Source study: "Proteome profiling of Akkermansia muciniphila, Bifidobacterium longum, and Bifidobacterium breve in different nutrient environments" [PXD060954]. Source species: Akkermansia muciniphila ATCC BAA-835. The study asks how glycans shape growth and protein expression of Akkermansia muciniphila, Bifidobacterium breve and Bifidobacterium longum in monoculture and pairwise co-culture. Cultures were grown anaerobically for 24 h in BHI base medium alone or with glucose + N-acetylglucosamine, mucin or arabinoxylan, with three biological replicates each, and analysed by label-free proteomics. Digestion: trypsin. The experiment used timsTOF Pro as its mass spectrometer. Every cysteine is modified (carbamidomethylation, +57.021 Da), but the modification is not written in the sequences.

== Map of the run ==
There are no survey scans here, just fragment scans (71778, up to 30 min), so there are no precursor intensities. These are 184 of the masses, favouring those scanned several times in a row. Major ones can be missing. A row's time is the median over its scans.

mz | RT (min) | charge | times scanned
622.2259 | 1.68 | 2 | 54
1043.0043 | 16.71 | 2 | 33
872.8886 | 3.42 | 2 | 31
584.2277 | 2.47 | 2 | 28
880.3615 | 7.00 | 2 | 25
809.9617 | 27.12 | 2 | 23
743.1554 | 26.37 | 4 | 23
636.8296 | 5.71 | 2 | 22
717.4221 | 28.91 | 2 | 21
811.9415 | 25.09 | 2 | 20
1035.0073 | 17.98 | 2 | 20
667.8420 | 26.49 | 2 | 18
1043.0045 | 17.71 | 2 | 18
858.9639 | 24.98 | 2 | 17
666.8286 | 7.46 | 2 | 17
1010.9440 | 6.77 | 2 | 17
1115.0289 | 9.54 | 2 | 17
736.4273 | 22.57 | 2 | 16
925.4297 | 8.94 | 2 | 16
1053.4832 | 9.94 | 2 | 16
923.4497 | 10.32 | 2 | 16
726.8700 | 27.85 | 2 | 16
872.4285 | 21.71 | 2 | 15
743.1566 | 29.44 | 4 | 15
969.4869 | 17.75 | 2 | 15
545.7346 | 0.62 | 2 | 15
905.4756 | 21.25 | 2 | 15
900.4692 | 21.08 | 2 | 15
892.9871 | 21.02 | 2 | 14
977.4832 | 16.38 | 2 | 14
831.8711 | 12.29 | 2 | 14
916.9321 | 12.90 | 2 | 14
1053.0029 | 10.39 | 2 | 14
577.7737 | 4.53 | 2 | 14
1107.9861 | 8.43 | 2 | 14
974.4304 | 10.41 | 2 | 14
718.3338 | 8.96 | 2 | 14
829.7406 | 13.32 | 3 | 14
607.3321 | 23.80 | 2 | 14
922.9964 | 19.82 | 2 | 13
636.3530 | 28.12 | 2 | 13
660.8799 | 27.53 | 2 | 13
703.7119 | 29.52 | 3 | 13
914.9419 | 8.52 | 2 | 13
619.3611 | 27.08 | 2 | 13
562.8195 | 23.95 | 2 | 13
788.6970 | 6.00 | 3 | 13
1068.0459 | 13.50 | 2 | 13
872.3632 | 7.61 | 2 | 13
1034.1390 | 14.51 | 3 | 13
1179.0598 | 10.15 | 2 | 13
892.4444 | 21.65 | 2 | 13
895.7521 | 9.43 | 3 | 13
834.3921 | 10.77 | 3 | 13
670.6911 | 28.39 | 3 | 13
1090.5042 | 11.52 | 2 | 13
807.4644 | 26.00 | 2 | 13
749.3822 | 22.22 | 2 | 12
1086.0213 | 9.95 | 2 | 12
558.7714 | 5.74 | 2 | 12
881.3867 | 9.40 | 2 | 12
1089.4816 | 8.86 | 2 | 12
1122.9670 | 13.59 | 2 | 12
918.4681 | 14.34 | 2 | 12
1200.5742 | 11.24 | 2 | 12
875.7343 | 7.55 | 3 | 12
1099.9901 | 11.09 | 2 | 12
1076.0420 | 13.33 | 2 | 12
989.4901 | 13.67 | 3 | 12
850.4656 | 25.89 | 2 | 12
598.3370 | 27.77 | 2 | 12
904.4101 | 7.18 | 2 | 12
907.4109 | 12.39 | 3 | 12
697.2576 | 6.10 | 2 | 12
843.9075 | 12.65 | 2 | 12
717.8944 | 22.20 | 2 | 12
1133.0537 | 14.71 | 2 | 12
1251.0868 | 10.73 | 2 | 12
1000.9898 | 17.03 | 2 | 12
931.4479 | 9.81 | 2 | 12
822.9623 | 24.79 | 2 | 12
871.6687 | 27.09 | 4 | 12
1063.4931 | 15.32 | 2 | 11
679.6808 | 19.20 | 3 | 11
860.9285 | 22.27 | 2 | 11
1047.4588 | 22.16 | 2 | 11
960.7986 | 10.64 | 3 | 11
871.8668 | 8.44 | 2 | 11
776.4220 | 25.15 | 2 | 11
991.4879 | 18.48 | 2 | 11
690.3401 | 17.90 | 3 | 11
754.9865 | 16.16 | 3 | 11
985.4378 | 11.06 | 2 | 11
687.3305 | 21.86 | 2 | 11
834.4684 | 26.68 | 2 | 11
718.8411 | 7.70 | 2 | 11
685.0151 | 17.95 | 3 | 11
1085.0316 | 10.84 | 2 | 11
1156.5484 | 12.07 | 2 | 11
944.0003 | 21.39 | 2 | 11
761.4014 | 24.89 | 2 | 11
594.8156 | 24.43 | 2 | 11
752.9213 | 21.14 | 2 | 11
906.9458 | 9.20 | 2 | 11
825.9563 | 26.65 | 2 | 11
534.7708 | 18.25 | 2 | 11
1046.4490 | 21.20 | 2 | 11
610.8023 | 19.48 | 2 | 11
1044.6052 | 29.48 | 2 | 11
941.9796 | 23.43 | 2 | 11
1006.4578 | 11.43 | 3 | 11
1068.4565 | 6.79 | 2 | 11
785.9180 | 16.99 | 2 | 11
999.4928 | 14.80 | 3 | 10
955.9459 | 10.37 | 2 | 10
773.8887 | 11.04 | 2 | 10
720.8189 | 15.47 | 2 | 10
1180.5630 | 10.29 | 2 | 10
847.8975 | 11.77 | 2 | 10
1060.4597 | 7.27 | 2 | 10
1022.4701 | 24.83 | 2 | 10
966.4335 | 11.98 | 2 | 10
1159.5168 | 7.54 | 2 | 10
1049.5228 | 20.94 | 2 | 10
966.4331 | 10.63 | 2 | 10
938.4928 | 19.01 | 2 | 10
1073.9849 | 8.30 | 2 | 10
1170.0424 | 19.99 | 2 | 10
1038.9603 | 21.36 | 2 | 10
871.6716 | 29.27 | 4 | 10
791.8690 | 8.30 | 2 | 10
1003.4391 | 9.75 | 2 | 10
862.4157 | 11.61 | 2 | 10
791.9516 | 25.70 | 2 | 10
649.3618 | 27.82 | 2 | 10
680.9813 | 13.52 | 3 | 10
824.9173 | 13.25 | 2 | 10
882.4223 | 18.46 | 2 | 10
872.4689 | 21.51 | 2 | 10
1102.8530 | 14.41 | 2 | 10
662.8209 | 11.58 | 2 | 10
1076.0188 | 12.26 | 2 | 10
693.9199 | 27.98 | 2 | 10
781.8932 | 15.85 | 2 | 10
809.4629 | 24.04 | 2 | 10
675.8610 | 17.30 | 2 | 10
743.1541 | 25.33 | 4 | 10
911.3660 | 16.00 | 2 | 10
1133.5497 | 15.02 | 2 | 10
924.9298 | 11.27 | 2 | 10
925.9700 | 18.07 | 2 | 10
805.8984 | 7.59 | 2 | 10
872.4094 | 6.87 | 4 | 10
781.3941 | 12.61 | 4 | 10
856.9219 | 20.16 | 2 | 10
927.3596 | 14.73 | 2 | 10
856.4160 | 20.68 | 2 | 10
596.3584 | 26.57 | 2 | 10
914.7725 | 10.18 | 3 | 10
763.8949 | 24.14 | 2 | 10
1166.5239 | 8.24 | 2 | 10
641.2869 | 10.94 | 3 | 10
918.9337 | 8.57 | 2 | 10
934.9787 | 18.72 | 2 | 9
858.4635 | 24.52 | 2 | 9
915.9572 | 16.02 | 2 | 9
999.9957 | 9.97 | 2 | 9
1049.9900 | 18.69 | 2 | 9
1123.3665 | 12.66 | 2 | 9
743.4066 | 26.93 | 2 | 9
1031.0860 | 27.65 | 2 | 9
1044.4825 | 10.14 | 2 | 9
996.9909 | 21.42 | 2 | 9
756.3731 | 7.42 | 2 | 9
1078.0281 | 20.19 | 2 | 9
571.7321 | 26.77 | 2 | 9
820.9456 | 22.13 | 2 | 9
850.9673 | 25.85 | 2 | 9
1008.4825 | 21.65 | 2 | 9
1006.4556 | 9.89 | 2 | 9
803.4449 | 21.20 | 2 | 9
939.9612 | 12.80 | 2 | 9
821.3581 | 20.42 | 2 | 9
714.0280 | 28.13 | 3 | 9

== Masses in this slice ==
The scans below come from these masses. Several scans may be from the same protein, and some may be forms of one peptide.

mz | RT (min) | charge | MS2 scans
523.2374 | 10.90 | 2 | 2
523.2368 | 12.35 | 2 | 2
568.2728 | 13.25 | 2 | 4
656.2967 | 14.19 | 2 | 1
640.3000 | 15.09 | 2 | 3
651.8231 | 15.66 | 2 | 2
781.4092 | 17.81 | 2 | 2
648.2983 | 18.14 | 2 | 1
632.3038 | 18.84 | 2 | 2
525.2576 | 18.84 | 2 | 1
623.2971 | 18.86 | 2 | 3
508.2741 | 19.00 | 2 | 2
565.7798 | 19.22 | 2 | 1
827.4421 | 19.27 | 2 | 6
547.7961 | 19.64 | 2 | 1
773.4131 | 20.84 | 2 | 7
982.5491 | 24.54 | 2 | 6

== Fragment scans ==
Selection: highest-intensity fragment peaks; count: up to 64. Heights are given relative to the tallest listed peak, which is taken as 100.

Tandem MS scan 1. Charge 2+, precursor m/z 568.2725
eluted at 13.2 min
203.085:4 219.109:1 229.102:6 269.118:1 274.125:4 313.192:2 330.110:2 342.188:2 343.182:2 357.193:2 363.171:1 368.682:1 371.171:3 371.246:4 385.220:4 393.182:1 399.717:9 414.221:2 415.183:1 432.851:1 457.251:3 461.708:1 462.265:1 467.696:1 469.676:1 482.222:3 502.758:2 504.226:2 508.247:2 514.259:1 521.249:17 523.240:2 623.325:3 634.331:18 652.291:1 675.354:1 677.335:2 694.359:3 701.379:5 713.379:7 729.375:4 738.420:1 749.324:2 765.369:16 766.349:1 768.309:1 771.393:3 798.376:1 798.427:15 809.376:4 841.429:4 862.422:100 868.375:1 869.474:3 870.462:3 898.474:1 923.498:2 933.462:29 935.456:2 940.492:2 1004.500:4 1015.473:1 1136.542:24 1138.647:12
Identified fragments: 521.249 y4; 634.331 y5 +I; 765.369 y6 +M; 862.422 y7 +P; 933.462 y8 +A; 1004.500 y9 +A; 502.758 y9++; 203.085 b2 +MA; 274.125 b3 +A; 371.171 b4 +P; 457.251 y4-CH4SO; 504.226 y4-NH3; 701.379 y6-CH4SO; 798.427 y7-CH4SO; 343.182 a4; 229.102 internal-PM
Proposed sequence: MAAPMIQM[Oxidation]AR
Reliability: 0.99
Source protein: Uncharacterized protein (Amuc_0513, B2UNY1)

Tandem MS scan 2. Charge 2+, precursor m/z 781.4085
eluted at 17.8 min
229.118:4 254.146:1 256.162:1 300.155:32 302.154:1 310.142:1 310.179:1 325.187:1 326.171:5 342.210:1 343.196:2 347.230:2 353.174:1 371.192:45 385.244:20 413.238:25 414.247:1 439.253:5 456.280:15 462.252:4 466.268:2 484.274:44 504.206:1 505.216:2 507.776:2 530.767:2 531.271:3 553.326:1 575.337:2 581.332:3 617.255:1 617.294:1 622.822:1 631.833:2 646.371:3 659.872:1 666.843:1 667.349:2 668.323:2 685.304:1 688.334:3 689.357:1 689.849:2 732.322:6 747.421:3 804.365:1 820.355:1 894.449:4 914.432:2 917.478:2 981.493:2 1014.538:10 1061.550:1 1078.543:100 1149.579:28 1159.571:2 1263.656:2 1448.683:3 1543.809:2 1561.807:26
Identified fragments: 347.230 y3 +SIK; 462.252 y4 +D; 575.337 y5 +L; 646.371 y6 +A; 747.421 y7 +T; 894.449 y8 +M[Oxidation]; 981.493 y9 +S; 1078.543 y10 +P; 1149.579 y11 +A; 631.833 y12++ +L; 689.357 y13++ +D; 300.155 b3 +IAD; 413.238 b4 +L; 484.274 b5 +A; 581.332 b6 +P; 1014.538 y10-CH4SO; 530.767 y10-H2O++; 531.271 y10-NH3++; 622.822 y12-H2O++; 466.268 b5-H2O; 385.244 a4; 456.280 a5; 1561.807 precursor; 229.118 internal-DL; 371.192 internal-ADLA; 504.206 internal-PSM[Oxidation]TA; 617.294 internal-PSM[Oxidation]TAL
Proposed sequence: IADLAPSM[Oxidation]TALDSIK
Reliability: 0.99
Source protein: Uncharacterized protein (Amuc_0513, B2UNY1)

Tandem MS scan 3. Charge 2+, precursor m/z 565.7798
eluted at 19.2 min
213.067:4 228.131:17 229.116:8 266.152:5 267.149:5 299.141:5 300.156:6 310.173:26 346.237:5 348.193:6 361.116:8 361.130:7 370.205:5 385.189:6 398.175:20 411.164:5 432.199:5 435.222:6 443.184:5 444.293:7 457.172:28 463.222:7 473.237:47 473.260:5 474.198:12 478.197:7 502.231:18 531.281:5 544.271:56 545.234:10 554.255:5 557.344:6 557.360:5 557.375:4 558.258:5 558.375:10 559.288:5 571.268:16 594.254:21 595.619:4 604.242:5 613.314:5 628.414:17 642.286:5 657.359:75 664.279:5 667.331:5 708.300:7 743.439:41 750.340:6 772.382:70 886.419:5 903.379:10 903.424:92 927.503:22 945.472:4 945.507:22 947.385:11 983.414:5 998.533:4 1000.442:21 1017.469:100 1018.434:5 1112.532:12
Identified fragments: 310.173 y2 +YK; 473.237 y3 +Y; 544.271 y4 +A; 657.359 y5 +L; 772.382 y6 +D; 903.424 y7 +M; 1017.469 y8 +N; 228.131 b2 +IN; 474.198 b4 +MD; 1000.442 y8-NH3; 457.172 b4-NH3; 229.116 internal-DL; 361.116 internal-NMD
Proposed sequence: INMDLAYYK
Reliability: 0.99
Source protein: Uncharacterized protein (Amuc_0513, B2UNY1)

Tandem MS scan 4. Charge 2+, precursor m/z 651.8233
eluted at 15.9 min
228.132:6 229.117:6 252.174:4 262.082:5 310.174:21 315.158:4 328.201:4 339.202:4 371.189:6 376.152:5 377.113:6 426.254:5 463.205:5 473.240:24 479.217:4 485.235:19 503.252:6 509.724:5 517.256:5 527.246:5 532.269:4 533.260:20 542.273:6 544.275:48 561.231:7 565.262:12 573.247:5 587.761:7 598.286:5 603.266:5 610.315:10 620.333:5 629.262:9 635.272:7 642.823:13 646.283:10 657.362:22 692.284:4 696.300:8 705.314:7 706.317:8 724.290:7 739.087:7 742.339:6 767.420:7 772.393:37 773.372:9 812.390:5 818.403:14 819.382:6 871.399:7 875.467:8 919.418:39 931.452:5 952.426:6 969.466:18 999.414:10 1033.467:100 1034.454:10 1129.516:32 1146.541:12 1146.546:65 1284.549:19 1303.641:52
Against scan 3, the neutral mass is about 172.09 Da heavier. Recurring here: that scan's y2, y3, y4, y5 and y6. Shifted by that mass: scan 3's b4 to 646.283 (b6 here).
Identified fragments: 310.174 y2 +YK; 473.240 y3 +Y; 544.275 y4 +A; 657.362 y5 +L; 772.393 y6 +D; 919.418 y7 +M[Oxidation]; 1033.467 y8 +N; 1146.546 y9 +I; 646.283 b6; 527.246 y4-NH3; 969.466 y8-CH4SO; 1129.516 y9-NH3; 565.262 y9-NH3++; 252.174 b3-H2O; 629.262 b6-NH3; 742.339 b7-NH3; 812.390 b8-H2O; 642.823 precursor-H2O++; 228.132 internal-IN; 229.117 internal-DL; 262.082 internal-NM[Oxidation]; 376.152 internal-M[Oxidation]DL; 377.113 internal-NM[Oxidation]D
Proposed sequence: GVINM[Oxidation]DLAYYK
Reliability: 0.99
Source protein: Uncharacterized protein (Amuc_0513, B2UNY1)

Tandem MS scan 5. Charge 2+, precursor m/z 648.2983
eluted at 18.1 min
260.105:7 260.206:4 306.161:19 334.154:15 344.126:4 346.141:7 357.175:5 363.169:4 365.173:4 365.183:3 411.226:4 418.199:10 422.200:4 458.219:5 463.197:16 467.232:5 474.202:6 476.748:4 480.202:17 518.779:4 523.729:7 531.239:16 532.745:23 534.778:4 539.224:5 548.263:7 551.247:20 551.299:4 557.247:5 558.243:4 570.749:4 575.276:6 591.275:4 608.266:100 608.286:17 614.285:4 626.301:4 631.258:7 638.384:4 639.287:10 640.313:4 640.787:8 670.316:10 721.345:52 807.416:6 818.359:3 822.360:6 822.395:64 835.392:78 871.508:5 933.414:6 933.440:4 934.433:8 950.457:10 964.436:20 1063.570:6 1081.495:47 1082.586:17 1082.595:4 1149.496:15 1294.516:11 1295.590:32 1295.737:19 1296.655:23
Identified fragments: 365.183 y2 +W[Dioxidation]K; 480.202 y3 +D; 551.247 y4 +A; 608.266 y5 +G; 721.345 y6 +I; 822.395 y7 +T; 950.457 y8 +Q; 1081.495 y9 +M; 346.141 b3 +DVM; 474.202 b4 +Q; 1149.496 b10; 933.440 y8-NH3; 532.745 y9-NH3++; 557.247 b5-H2O; 670.316 b6-H2O; 639.287 precursor-H2O++; 1295.590 precursor; 260.105 internal-MQ; 357.175 internal-IGAD
Proposed sequence: DVMQTIGADW[Dioxidation]K
Reliability: 0.90
Source protein: Uncharacterized protein (Amuc_0513, B2UNY1)

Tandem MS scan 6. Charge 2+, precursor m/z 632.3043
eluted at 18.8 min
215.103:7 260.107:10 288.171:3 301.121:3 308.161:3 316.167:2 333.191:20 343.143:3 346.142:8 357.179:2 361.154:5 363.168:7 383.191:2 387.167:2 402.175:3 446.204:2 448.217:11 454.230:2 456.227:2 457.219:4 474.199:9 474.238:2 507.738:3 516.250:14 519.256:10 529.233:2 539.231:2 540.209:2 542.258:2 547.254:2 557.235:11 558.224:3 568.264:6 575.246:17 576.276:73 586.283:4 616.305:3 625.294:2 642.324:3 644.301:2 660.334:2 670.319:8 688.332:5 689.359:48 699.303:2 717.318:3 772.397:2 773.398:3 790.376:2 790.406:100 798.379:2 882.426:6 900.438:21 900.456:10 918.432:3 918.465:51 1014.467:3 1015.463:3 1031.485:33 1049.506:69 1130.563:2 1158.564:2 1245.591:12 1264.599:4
Compared with scan 5, this peptide measures about 31.99 Da lighter. The peaks in common include that scan's b3 and b4. Shifted by that mass: that scan's y2 to 333.191, y3 to 448.217, y4 to 519.256, y5 to 576.276, y6 to 689.359.
Identified fragments: 333.191 y2 +WK; 448.217 y3 +D; 519.256 y4 +A; 576.276 y5 +G; 689.359 y6 +I; 790.406 y7 +T; 918.465 y8 +Q; 1049.506 y9 +M; 215.103 b2 +DV; 346.142 b3 +M; 474.199 b4 +Q; 575.246 b5 +T; 688.332 b6 +I; 316.167 y2-NH3; 772.397 y7-H2O; 900.456 y8-H2O; 1031.485 y9-H2O; 516.250 y9-H2O++; 1130.563 y10-H2O; 557.235 b5-H2O; 558.224 b5-NH3; 670.319 b6-H2O; 798.379 b8-H2O; 446.204 a4; 547.254 a5; 660.334 a6; 260.107 internal-MQ; 343.143 internal-MQT-H2O; 361.154 internal-MQT; 474.238 internal-MQTI
Proposed sequence: DVMQTIGADWK
Reliability: 0.99
Source protein: Uncharacterized protein (Amuc_0513, B2UNY1)

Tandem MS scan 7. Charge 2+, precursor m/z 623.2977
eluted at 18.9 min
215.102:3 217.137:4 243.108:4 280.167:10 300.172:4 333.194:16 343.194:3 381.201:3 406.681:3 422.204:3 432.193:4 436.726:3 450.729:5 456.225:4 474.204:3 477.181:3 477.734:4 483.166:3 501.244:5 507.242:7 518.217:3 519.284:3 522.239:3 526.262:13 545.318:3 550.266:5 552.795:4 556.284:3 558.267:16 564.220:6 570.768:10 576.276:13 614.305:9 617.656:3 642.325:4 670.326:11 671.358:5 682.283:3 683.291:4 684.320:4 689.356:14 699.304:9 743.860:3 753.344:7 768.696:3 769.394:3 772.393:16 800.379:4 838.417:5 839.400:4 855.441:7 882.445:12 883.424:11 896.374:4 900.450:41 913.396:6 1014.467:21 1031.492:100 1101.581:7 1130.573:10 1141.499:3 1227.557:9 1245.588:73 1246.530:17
Identified fragments: none
Proposed sequence: unknown

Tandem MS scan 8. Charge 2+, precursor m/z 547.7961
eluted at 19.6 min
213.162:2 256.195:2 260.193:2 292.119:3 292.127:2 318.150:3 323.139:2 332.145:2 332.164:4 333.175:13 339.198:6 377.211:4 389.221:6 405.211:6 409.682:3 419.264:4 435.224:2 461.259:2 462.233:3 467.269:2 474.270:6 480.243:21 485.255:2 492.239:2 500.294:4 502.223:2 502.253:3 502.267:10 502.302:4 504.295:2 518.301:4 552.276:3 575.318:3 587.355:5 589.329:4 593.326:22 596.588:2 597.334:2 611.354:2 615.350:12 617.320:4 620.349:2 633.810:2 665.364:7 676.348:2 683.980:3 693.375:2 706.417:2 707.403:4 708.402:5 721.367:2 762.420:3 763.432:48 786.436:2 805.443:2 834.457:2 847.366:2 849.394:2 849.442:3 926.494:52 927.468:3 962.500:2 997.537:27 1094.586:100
Identified fragments: 333.175 y3 +ADK; 480.243 y4 +F; 593.326 y5 +L; 706.417 y6 +L; 763.432 y7 +G; 926.494 y8 +Y; 997.537 y9 +A; 332.164 b3 +PAY; 502.267 b5 +GL; 615.350 b6 +L; 762.420 b7 +F; 462.233 y4-H2O; 575.318 y5-H2O; 597.334 b6-H2O; 474.270 a5; 587.355 a6; 1094.586 precursor; 292.127 internal-AYG; 405.211 internal-AYGL
Proposed sequence: PAYGLLFADK
Reliability: 0.90
Runners-up: PAYGLIFADK 0.05
Mass alone cannot separate the I and L versions.
Source protein: Uncharacterized protein (Amuc_0513, B2UNY1)

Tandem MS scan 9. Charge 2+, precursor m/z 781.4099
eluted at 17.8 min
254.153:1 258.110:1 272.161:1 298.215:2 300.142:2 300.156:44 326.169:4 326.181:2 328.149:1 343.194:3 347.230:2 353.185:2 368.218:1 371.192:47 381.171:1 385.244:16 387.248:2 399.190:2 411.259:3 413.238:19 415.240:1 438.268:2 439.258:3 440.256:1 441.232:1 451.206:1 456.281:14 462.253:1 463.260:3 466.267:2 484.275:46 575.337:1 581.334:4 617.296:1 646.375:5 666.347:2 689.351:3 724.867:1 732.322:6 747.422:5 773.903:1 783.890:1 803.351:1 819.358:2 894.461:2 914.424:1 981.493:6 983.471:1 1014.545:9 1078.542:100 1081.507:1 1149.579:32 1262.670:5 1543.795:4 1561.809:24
The same precursor as scan 2 and at about the same time. Shared peaks include that scan's y5, y6, y7, y8, y9, y10, y11 and y13++.
Identified fragments: 347.230 y3 +SIK; 462.253 y4 +D; 575.337 y5 +L; 646.375 y6 +A; 747.422 y7 +T; 894.461 y8 +M[Oxidation]; 981.493 y9 +S; 1078.542 y10 +P; 1149.579 y11 +A; 1262.670 y12 +L; 689.351 y13++ +D; 724.867 y14++ +A; 300.156 b3 +IAD; 413.238 b4 +L; 484.275 b5 +A; 581.334 b6 +P; 1014.545 y10-CH4SO; 466.267 b5-H2O; 272.161 a3; 385.244 a4; 456.281 a5; 1561.809 precursor; 371.192 internal-ADLA; 617.296 internal-PSM[Oxidation]TAL
Proposed sequence: IADLAPSM[Oxidation]TALDSIK
Reliability: 0.99
Source protein: Uncharacterized protein (Amuc_0513, B2UNY1)

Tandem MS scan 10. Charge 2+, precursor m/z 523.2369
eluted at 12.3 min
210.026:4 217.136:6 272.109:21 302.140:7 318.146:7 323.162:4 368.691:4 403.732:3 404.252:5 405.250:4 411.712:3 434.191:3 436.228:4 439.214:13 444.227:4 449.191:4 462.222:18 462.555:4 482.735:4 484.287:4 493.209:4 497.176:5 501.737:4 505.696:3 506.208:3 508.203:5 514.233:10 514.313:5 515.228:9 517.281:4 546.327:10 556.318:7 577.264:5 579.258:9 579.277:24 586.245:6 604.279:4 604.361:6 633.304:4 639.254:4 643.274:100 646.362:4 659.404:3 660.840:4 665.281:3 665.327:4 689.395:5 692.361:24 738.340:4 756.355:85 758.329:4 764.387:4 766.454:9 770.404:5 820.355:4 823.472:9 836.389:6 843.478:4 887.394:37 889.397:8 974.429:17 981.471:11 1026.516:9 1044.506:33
Identified fragments: 439.214 y3 +YEK; 586.245 y4 +M[Oxidation]; 643.274 y5 +G; 756.355 y6 +L; 887.394 y7 +M; 974.429 y8 +S; 579.277 y5-CH4SO; 692.361 y6-CH4SO; 738.340 y6-H2O; 272.109 b3-H2O; 514.233 precursor-H2O++; 318.146 internal-LGM[Oxidation]
Proposed sequence: ASMLGM[Oxidation]YEK
Reliability: 0.99
Source protein: Uncharacterized protein (Amuc_0513, B2UNY1)

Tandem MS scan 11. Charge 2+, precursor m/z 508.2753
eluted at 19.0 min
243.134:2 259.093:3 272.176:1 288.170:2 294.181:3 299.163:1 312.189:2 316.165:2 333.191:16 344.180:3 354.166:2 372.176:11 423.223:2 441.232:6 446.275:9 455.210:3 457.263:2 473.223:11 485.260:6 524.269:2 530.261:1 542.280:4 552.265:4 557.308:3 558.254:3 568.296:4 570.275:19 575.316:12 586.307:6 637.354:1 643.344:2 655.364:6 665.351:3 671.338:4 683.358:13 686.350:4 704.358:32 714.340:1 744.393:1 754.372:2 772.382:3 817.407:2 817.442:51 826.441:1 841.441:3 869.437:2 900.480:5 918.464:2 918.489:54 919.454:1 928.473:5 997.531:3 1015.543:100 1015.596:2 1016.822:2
Identified fragments: 333.191 y2 +WK; 446.275 y3 +L; 575.316 y4 +E; 704.358 y5 +E; 817.442 y6 +I; 918.489 y7 +T; 312.189 b3 +PTI; 441.232 b4 +E; 570.275 b5 +E; 683.358 b6 +L; 869.437 b7 +W; 316.165 y2-NH3; 557.308 y4-H2O; 686.350 y5-H2O; 900.480 y7-H2O; 294.181 b3-H2O; 423.223 b4-H2O; 552.265 b5-H2O; 665.351 b6-H2O; 542.280 a5; 655.364 a6; 841.441 a7; 1015.543 precursor; 243.134 internal-IE; 259.093 internal-EE; 344.180 internal-TIE; 354.166 internal-IEE-H2O; 372.176 internal-IEE; 473.223 internal-TIEE; 485.260 internal-IEEL; 558.254 internal-EELW
Proposed sequence: PTIEELWK
Reliability: 0.90
Runners-up: PTLEELWK 0.05
Mass alone cannot separate the I and L versions.
Source protein: Uncharacterized protein (Amuc_0513, B2UNY1)

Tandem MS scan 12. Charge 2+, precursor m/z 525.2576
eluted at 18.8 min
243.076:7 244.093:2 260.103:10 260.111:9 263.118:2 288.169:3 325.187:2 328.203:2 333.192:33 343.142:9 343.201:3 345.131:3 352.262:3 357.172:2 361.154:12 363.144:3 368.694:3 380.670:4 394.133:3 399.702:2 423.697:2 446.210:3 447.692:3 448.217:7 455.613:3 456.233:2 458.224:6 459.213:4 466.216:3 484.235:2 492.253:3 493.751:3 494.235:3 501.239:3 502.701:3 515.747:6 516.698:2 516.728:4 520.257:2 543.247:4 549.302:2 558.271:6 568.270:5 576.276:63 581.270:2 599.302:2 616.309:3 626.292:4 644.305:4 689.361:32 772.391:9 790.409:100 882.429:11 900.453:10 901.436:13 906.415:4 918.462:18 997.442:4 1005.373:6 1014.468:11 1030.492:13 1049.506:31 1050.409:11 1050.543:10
Against scan 6, the neutral mass is about 214.09 Da lighter. Shared peaks include that scan's y2, y3, y5, y6, y7 and y8. Shifted by that mass: that scan's b4 to 260.103 (b2 here), b5 to 361.154 (b3 here).
Identified fragments: 333.192 y2 +WK; 448.217 y3 +D; 576.276 y5 +GA; 689.361 y6 +I; 790.409 y7 +T; 918.462 y8 +Q; 260.103 b2 +MQ; 361.154 b3 +T; 501.239 y4-H2O; 558.271 y5-H2O; 772.391 y7-H2O; 900.453 y8-H2O; 901.436 y8-NH3; 243.076 b2-NH3; 343.142 b3-H2O; 456.233 b4-H2O; 1049.506 precursor; 244.093 internal-GAD
Proposed sequence: MQTIGADWK
Reliability: 0.99
Source protein: Uncharacterized protein (Amuc_0513, B2UNY1)

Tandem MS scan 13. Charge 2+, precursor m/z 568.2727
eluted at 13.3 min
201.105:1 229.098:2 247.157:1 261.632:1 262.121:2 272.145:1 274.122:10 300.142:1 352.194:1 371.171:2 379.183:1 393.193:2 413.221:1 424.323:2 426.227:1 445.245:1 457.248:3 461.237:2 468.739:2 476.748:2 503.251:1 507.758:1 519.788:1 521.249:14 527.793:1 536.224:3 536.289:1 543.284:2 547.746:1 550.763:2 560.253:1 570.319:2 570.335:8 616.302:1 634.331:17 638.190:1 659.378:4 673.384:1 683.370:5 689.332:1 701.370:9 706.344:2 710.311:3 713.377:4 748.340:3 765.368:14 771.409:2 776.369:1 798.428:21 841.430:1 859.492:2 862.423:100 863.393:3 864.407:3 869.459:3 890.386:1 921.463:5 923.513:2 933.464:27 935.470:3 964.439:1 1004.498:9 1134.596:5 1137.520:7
Same precursor as scan 1 and at about the same time. Recurring here: scan 1's b3, b4, y4, y5, y6, y7, y8 and y9.
Identified fragments: 393.193 y3 +M[Oxidation]AR; 521.249 y4 +Q; 634.331 y5 +I; 765.368 y6 +M; 862.423 y7 +P; 933.464 y8 +A; 1004.498 y9 +A; 274.122 b3 +MAA; 371.171 b4 +P; 890.386 b8; 457.248 y4-CH4SO; 570.335 y5-CH4SO; 701.370 y6-CH4SO; 748.340 y6-NH3; 798.428 y7-CH4SO; 869.459 y8-CH4SO; 201.105 internal-PM-CO; 229.098 internal-PM; 413.221 internal-APMI
Proposed sequence: MAAPMIQM[Oxidation]AR
Reliability: 0.99
Source protein: Uncharacterized protein (Amuc_0513, B2UNY1)

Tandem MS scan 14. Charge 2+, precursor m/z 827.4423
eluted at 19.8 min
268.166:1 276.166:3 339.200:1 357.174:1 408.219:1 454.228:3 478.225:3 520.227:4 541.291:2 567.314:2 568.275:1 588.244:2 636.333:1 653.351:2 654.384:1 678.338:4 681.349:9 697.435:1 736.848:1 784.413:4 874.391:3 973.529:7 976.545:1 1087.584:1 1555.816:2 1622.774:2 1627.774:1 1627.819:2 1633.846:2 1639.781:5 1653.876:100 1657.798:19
Identified fragments: 276.166 y2 +TR; 478.225 y4 +SD; 678.338 y6 +SI; 973.529 y9 +PVV; 1087.584 y10 +N; 268.166 b3 +PLG; 339.200 b4 +A; 454.228 b5 +D; 567.314 b6 +L; 681.349 b7 +N; 976.545 b10 +PVV; 1653.876 precursor
Proposed sequence: PLGADLNPVVSISDTR
Reliability: 0.99
Source protein: Uncharacterized protein (Amuc_0513, B2UNY1)

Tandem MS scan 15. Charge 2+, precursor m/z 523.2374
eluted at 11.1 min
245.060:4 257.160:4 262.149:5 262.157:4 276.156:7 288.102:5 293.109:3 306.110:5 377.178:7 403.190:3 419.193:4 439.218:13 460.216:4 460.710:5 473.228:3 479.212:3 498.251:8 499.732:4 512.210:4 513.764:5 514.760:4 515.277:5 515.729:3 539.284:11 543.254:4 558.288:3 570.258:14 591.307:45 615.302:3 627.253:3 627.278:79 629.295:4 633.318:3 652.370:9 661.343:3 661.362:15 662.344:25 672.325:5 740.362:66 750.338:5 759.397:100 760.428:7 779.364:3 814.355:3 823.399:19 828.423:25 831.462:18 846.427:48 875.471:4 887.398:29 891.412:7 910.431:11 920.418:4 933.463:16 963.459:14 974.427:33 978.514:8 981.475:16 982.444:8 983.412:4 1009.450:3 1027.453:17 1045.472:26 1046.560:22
Same precursor as scan 10. A modification may sit on another residue here, which would move the fragments between the two sites. The peaks in common include scan 10's y3, y7 and y8.
Identified fragments: 276.156 y2 +EK; 439.218 y3 +Y; 570.258 y4 +M; 627.278 y5 +G; 740.362 y6 +L; 887.398 y7 +M[Oxidation]; 974.427 y8 +S; 306.110 b3 +ASM[Oxidation]; 419.193 b4 +L; 823.399 y7-CH4SO; 910.431 y8-CH4SO; 479.212 y8-NH3++; 288.102 b3-H2O; 543.254 b6-CH4SO; 1045.472 precursor
Proposed sequence: ASM[Oxidation]LGMYEK
Reliability: 0.99
Source protein: Uncharacterized protein (Amuc_0513, B2UNY1)

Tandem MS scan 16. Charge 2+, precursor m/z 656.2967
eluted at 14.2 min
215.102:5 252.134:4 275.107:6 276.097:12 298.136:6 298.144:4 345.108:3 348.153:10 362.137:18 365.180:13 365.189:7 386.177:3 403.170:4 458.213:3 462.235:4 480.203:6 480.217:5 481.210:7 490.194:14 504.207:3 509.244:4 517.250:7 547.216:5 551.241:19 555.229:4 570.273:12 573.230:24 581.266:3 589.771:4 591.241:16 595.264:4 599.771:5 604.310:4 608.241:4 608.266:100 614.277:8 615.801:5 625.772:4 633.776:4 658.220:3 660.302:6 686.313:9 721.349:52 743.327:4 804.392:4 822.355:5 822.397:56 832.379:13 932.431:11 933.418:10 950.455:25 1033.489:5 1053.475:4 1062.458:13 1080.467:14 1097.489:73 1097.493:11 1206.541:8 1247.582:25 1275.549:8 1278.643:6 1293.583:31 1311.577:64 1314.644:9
Compared with scan 5, this peptide measures about 16.00 Da heavier. Shared peaks include that scan's y2, y3, y4, y5, y6, y7 and y8. Moved by the same mass: scan 5's b3 to 362.137, b4 to 490.194, y9 to 1097.493.
Identified fragments: 365.180 y2 +W[Dioxidation]K; 480.203 y3 +D; 551.241 y4 +A; 608.266 y5 +G; 721.349 y6 +I; 822.397 y7 +T; 950.455 y8 +Q; 1097.493 y9 +M[Oxidation]; 215.102 b2 +DV; 362.137 b3 +M[Oxidation]; 490.194 b4 +Q; 591.241 b5 +T; 832.379 b8 +IGA; 348.153 y2-NH3; 804.392 y7-H2O; 1033.489 y9-CH4SO; 1080.467 y9-NH3; 589.771 y10-H2O++; 298.136 b3-CH4SO; 573.230 b5-H2O; 686.313 b6-H2O; 1311.577 precursor
Proposed sequence: DVM[Oxidation]QTIGADW[Dioxidation]K
Reliability: 0.90
Source protein: Uncharacterized protein (Amuc_0513, B2UNY1)

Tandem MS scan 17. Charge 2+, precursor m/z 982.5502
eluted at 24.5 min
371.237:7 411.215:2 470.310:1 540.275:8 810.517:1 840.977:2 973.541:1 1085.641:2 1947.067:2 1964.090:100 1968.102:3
Identified fragments: 371.237 y3 +PVR; 470.310 y4 +V; 810.517 y7 +LNL; 1085.641 y9 +FQ; 840.977 y15++; 540.275 b6; 973.541 precursor-H2O++; 1964.090 precursor
Proposed sequence: SPVQGAPLEFQLNLVPVR
Reliability: 0.90
Source protein: Uncharacterized protein (Amuc_0513, B2UNY1)

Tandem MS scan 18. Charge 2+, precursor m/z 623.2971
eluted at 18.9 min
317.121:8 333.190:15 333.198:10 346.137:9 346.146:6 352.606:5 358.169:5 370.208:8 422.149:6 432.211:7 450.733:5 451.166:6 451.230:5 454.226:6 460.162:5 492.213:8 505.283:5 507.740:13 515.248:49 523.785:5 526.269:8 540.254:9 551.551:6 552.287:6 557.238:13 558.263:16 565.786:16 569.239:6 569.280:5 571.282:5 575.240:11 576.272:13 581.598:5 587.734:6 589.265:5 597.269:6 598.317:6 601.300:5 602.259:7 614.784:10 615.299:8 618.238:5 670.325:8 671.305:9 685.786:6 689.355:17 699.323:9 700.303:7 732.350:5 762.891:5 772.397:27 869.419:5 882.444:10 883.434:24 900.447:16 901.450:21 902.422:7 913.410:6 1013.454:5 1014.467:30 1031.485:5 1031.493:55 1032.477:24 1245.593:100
Compared with scan 6, this peptide measures about 18.01 Da lighter. Recurring here: scan 6's b3, y2, y5 and y6. Shifted by that mass: scan 6's b5 to 557.238, b6 to 670.325, y7 to 772.397, y8 to 900.447, y9 to 1031.493.
Identified fragments: 333.190 y2 +WK; 576.272 y5 +GAD; 689.355 y6 +I; 772.397 y7 +T[Dehydrated]; 900.447 y8 +Q; 450.733 y8++; 1031.493 y9 +M; 565.786 y10++ +V; 346.146 b3 +DVM; 557.238 b5 +QT[Dehydrated]; 670.325 b6 +I; 913.410 b9 +GAD; 558.263 y5-H2O; 882.444 y8-H2O; 883.434 y8-NH3; 1014.467 y9-NH3; 507.740 y9-NH3++; 614.784 precursor-NH3++; 1245.593 precursor; 451.230 y8++ isotope
Proposed sequence: DVMQT[Dehydrated]IGADWK
Reliability: 0.70
Runners-up: DVMQTIGAD[Dehydrated]WK 0.20
Localization is not certain.
Source protein: Uncharacterized protein (Amuc_0513, B2UNY1)

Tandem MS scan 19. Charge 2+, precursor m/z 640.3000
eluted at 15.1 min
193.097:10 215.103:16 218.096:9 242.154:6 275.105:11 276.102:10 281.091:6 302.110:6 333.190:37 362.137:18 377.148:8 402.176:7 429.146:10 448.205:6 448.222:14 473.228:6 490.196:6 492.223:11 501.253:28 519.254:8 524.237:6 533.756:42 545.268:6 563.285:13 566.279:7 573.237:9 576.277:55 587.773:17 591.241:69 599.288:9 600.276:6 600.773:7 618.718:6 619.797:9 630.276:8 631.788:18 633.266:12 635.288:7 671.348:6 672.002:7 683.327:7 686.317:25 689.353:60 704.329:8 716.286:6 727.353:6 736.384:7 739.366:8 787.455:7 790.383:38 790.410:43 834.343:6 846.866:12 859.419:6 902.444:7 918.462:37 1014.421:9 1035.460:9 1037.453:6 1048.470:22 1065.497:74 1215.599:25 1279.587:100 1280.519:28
Against scan 6, the neutral mass is about 15.99 Da heavier. Shared peaks include scan 6's b2, y2, y3, y4, y5, y6, y7 and y8. Moved by the same mass: scan 6's b3 to 362.137, b4 to 490.196, b5 to 591.241, b6 to 704.329, y9 to 1065.497.
Identified fragments: 333.190 y2 +WK; 448.222 y3 +D; 519.254 y4 +A; 576.277 y5 +G; 689.353 y6 +I; 790.410 y7 +T; 918.462 y8 +Q; 1065.497 y9 +M[Oxidation]; 215.103 b2 +DV; 362.137 b3 +M[Oxidation]; 490.196 b4 +Q; 591.241 b5 +T; 704.329 b6 +I; 501.253 y4-H2O; 671.348 y6-H2O; 1048.470 y9-NH3; 573.237 b5-H2O; 686.317 b6-H2O; 631.788 precursor-NH3++; 276.102 internal-M[Oxidation]Q; 377.148 internal-M[Oxidation]QT
Proposed sequence: DVM[Oxidation]QTIGADWK
Reliability: 0.99
Source protein: Uncharacterized protein (Amuc_0513, B2UNY1)

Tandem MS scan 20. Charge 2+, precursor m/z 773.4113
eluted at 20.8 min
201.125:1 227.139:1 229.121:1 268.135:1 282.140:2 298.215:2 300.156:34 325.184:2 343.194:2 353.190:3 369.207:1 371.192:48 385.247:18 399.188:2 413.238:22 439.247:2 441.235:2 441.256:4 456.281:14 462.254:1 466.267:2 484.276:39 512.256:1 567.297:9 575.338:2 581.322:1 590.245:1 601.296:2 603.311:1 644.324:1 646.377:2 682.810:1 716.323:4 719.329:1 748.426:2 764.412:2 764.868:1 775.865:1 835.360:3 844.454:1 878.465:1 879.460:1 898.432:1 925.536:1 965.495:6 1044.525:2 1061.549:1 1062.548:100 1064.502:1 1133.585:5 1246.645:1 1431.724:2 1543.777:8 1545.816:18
Relative to scan 2, this peptide measures about 15.99 Da lighter. The peaks in common include that scan's b3, b4, b5, b6, y4, y5 and y6. Moved by the same mass: scan 2's y8 to 878.465, y9 to 965.495, y10 to 1062.548, y11 to 1133.585.
Identified fragments: 462.254 y4; 575.338 y5 +L; 646.377 y6 +A; 878.465 y8 +MT; 965.495 y9 +S; 1062.548 y10 +P; 1133.585 y11 +A; 567.297 y11++; 300.156 b3 +IAD; 413.238 b4 +L; 484.276 b5 +A; 581.322 b6 +P; 466.267 b5-H2O; 456.281 a5; 764.412 precursor-H2O++; 1545.816 precursor; 371.192 internal-ADLA
Proposed sequence: IADLAPSMTALDSIK
Reliability: 0.99
Source protein: Uncharacterized protein (Amuc_0513, B2UNY1)

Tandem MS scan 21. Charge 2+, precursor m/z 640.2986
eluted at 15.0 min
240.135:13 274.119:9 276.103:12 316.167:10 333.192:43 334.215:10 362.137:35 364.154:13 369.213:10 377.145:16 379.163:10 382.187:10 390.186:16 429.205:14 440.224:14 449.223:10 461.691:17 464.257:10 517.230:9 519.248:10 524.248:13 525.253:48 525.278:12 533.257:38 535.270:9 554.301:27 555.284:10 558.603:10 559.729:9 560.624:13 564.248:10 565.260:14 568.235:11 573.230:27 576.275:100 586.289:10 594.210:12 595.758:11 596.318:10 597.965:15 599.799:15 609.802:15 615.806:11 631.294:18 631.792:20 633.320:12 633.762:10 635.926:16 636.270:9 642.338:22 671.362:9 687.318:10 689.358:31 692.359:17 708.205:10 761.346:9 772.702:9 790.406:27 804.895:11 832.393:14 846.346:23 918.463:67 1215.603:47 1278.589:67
Same precursor as scan 19 and at about the same time. Shared peaks include scan 19's b3, y2, y5, y6, y7 and y8.
Identified fragments: 333.192 y2 +WK; 576.275 y5 +GAD; 689.358 y6 +I; 790.406 y7 +T; 918.463 y8 +Q; 533.257 y9++ +M[Oxidation]; 362.137 b3 +DVM[Oxidation]; 761.346 b7; 316.167 y2-NH3; 524.248 y9-H2O++; 573.230 b5-H2O; 631.294 precursor-H2O++; 631.792 precursor-NH3++; 377.145 internal-M[Oxidation]QT
Proposed sequence: DVM[Oxidation]QTIGADWK
Reliability: 0.99
Source protein: Uncharacterized protein (Amuc_0513, B2UNY1)

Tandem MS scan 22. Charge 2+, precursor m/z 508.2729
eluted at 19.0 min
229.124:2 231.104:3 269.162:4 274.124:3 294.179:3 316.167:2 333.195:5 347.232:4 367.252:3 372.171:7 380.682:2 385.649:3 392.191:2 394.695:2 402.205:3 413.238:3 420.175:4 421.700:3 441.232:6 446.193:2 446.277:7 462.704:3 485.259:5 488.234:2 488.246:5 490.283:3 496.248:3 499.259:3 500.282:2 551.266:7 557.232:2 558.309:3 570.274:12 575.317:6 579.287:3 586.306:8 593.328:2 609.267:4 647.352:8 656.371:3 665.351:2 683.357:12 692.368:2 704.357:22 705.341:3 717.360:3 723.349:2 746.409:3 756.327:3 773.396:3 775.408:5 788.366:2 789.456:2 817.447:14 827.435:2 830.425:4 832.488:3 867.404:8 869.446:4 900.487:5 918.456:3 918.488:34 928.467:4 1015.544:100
Same precursor as scan 11 and at about the same time. Recurring here: scan 11's b6, b7, y2, y3, y4, y5, y6 and y7.
Identified fragments: 333.195 y2 +WK; 446.277 y3 +L; 575.317 y4 +E; 704.357 y5 +E; 817.447 y6 +I; 918.488 y7 +T; 441.232 b4; 570.274 b5 +E; 683.357 b6 +L; 869.446 b7 +W; 316.167 y2-NH3; 900.487 y7-H2O; 294.179 b3-H2O; 665.351 b6-H2O; 413.238 a4; 1015.544 precursor; 485.259 internal-IEEL
Proposed sequence: PTIEELWK
Reliability: 0.90
Runners-up: PTLEELWK 0.05
Mass alone cannot separate the I and L versions.
Source protein: Uncharacterized protein (Amuc_0513, B2UNY1)

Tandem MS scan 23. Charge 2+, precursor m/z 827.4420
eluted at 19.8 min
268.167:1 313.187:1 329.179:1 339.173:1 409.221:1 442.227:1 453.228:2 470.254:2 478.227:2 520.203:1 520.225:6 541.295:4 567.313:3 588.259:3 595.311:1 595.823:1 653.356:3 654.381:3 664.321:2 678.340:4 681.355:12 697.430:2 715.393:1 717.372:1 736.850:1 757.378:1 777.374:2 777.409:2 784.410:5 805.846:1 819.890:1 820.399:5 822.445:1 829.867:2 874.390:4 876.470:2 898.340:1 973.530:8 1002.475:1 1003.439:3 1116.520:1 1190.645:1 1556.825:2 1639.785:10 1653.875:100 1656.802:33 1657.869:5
Same precursor as scan 14 and at about the same time. Shared peaks include scan 14's b3, b6, b7, y4, y6 and y9.
Identified fragments: 478.227 y4; 678.340 y6 +SI; 777.409 y7 +V; 876.470 y8 +V; 973.530 y9 +P; 1556.825 y15; 268.167 b3 +PLG; 567.313 b6 +ADL; 681.355 b7 +N; 653.356 a7; 1653.875 precursor
Proposed sequence: PLGADLNPVVSISDTR
Reliability: 0.99
Source protein: Uncharacterized protein (Amuc_0513, B2UNY1)

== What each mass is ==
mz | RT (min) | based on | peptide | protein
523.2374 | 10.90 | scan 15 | ASM[Oxidation]LGMYEK | Uncharacterized protein (B2UNY1)
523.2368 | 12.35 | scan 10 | ASMLGM[Oxidation]YEK | Uncharacterized protein (B2UNY1)
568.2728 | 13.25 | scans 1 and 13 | MAAPMIQM[Oxidation]AR | Uncharacterized protein (B2UNY1)
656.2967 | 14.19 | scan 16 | DVM[Oxidation]QTIGADW[Dioxidation]K | Uncharacterized protein (B2UNY1)
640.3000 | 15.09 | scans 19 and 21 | DVM[Oxidation]QTIGADWK | Uncharacterized protein (B2UNY1)
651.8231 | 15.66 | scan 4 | GVINM[Oxidation]DLAYYK | Uncharacterized protein (B2UNY1)
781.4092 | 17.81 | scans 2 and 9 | IADLAPSM[Oxidation]TALDSIK | Uncharacterized protein (B2UNY1)
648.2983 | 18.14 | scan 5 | DVMQTIGADW[Dioxidation]K | Uncharacterized protein (B2UNY1)
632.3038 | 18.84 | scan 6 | DVMQTIGADWK | Uncharacterized protein (B2UNY1)
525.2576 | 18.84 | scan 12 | MQTIGADWK | Uncharacterized protein (B2UNY1)
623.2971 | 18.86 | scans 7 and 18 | DVMQT[Dehydrated]IGADWK (site uncertain) | Uncharacterized protein (B2UNY1)
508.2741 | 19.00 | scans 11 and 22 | PTIEELWK | Uncharacterized protein (B2UNY1)
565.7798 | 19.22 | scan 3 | INMDLAYYK | Uncharacterized protein (B2UNY1)
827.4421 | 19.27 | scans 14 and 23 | PLGADLNPVVSISDTR | Uncharacterized protein (B2UNY1)
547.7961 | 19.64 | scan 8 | PAYGLLFADK | Uncharacterized protein (B2UNY1)
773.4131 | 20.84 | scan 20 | IADLAPSMTALDSIK | Uncharacterized protein (B2UNY1)
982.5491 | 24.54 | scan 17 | SPVQGAPLEFQLNLVPVR | Uncharacterized protein (B2UNY1)

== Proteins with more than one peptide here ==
- Scans 1, 2, 3, 4, 5, 6, 8, 9, 10, 11, 12, 13, 14, 15, 16, 17, 18, 19, 20, 21, 22 and 23: 11 peptides of Uncharacterized protein (Amuc_0513, B2UNY1). These scans cover residues 358-367, 372-382, 390-424, 519-536, 628-643 and 663-680 of its 733 residues.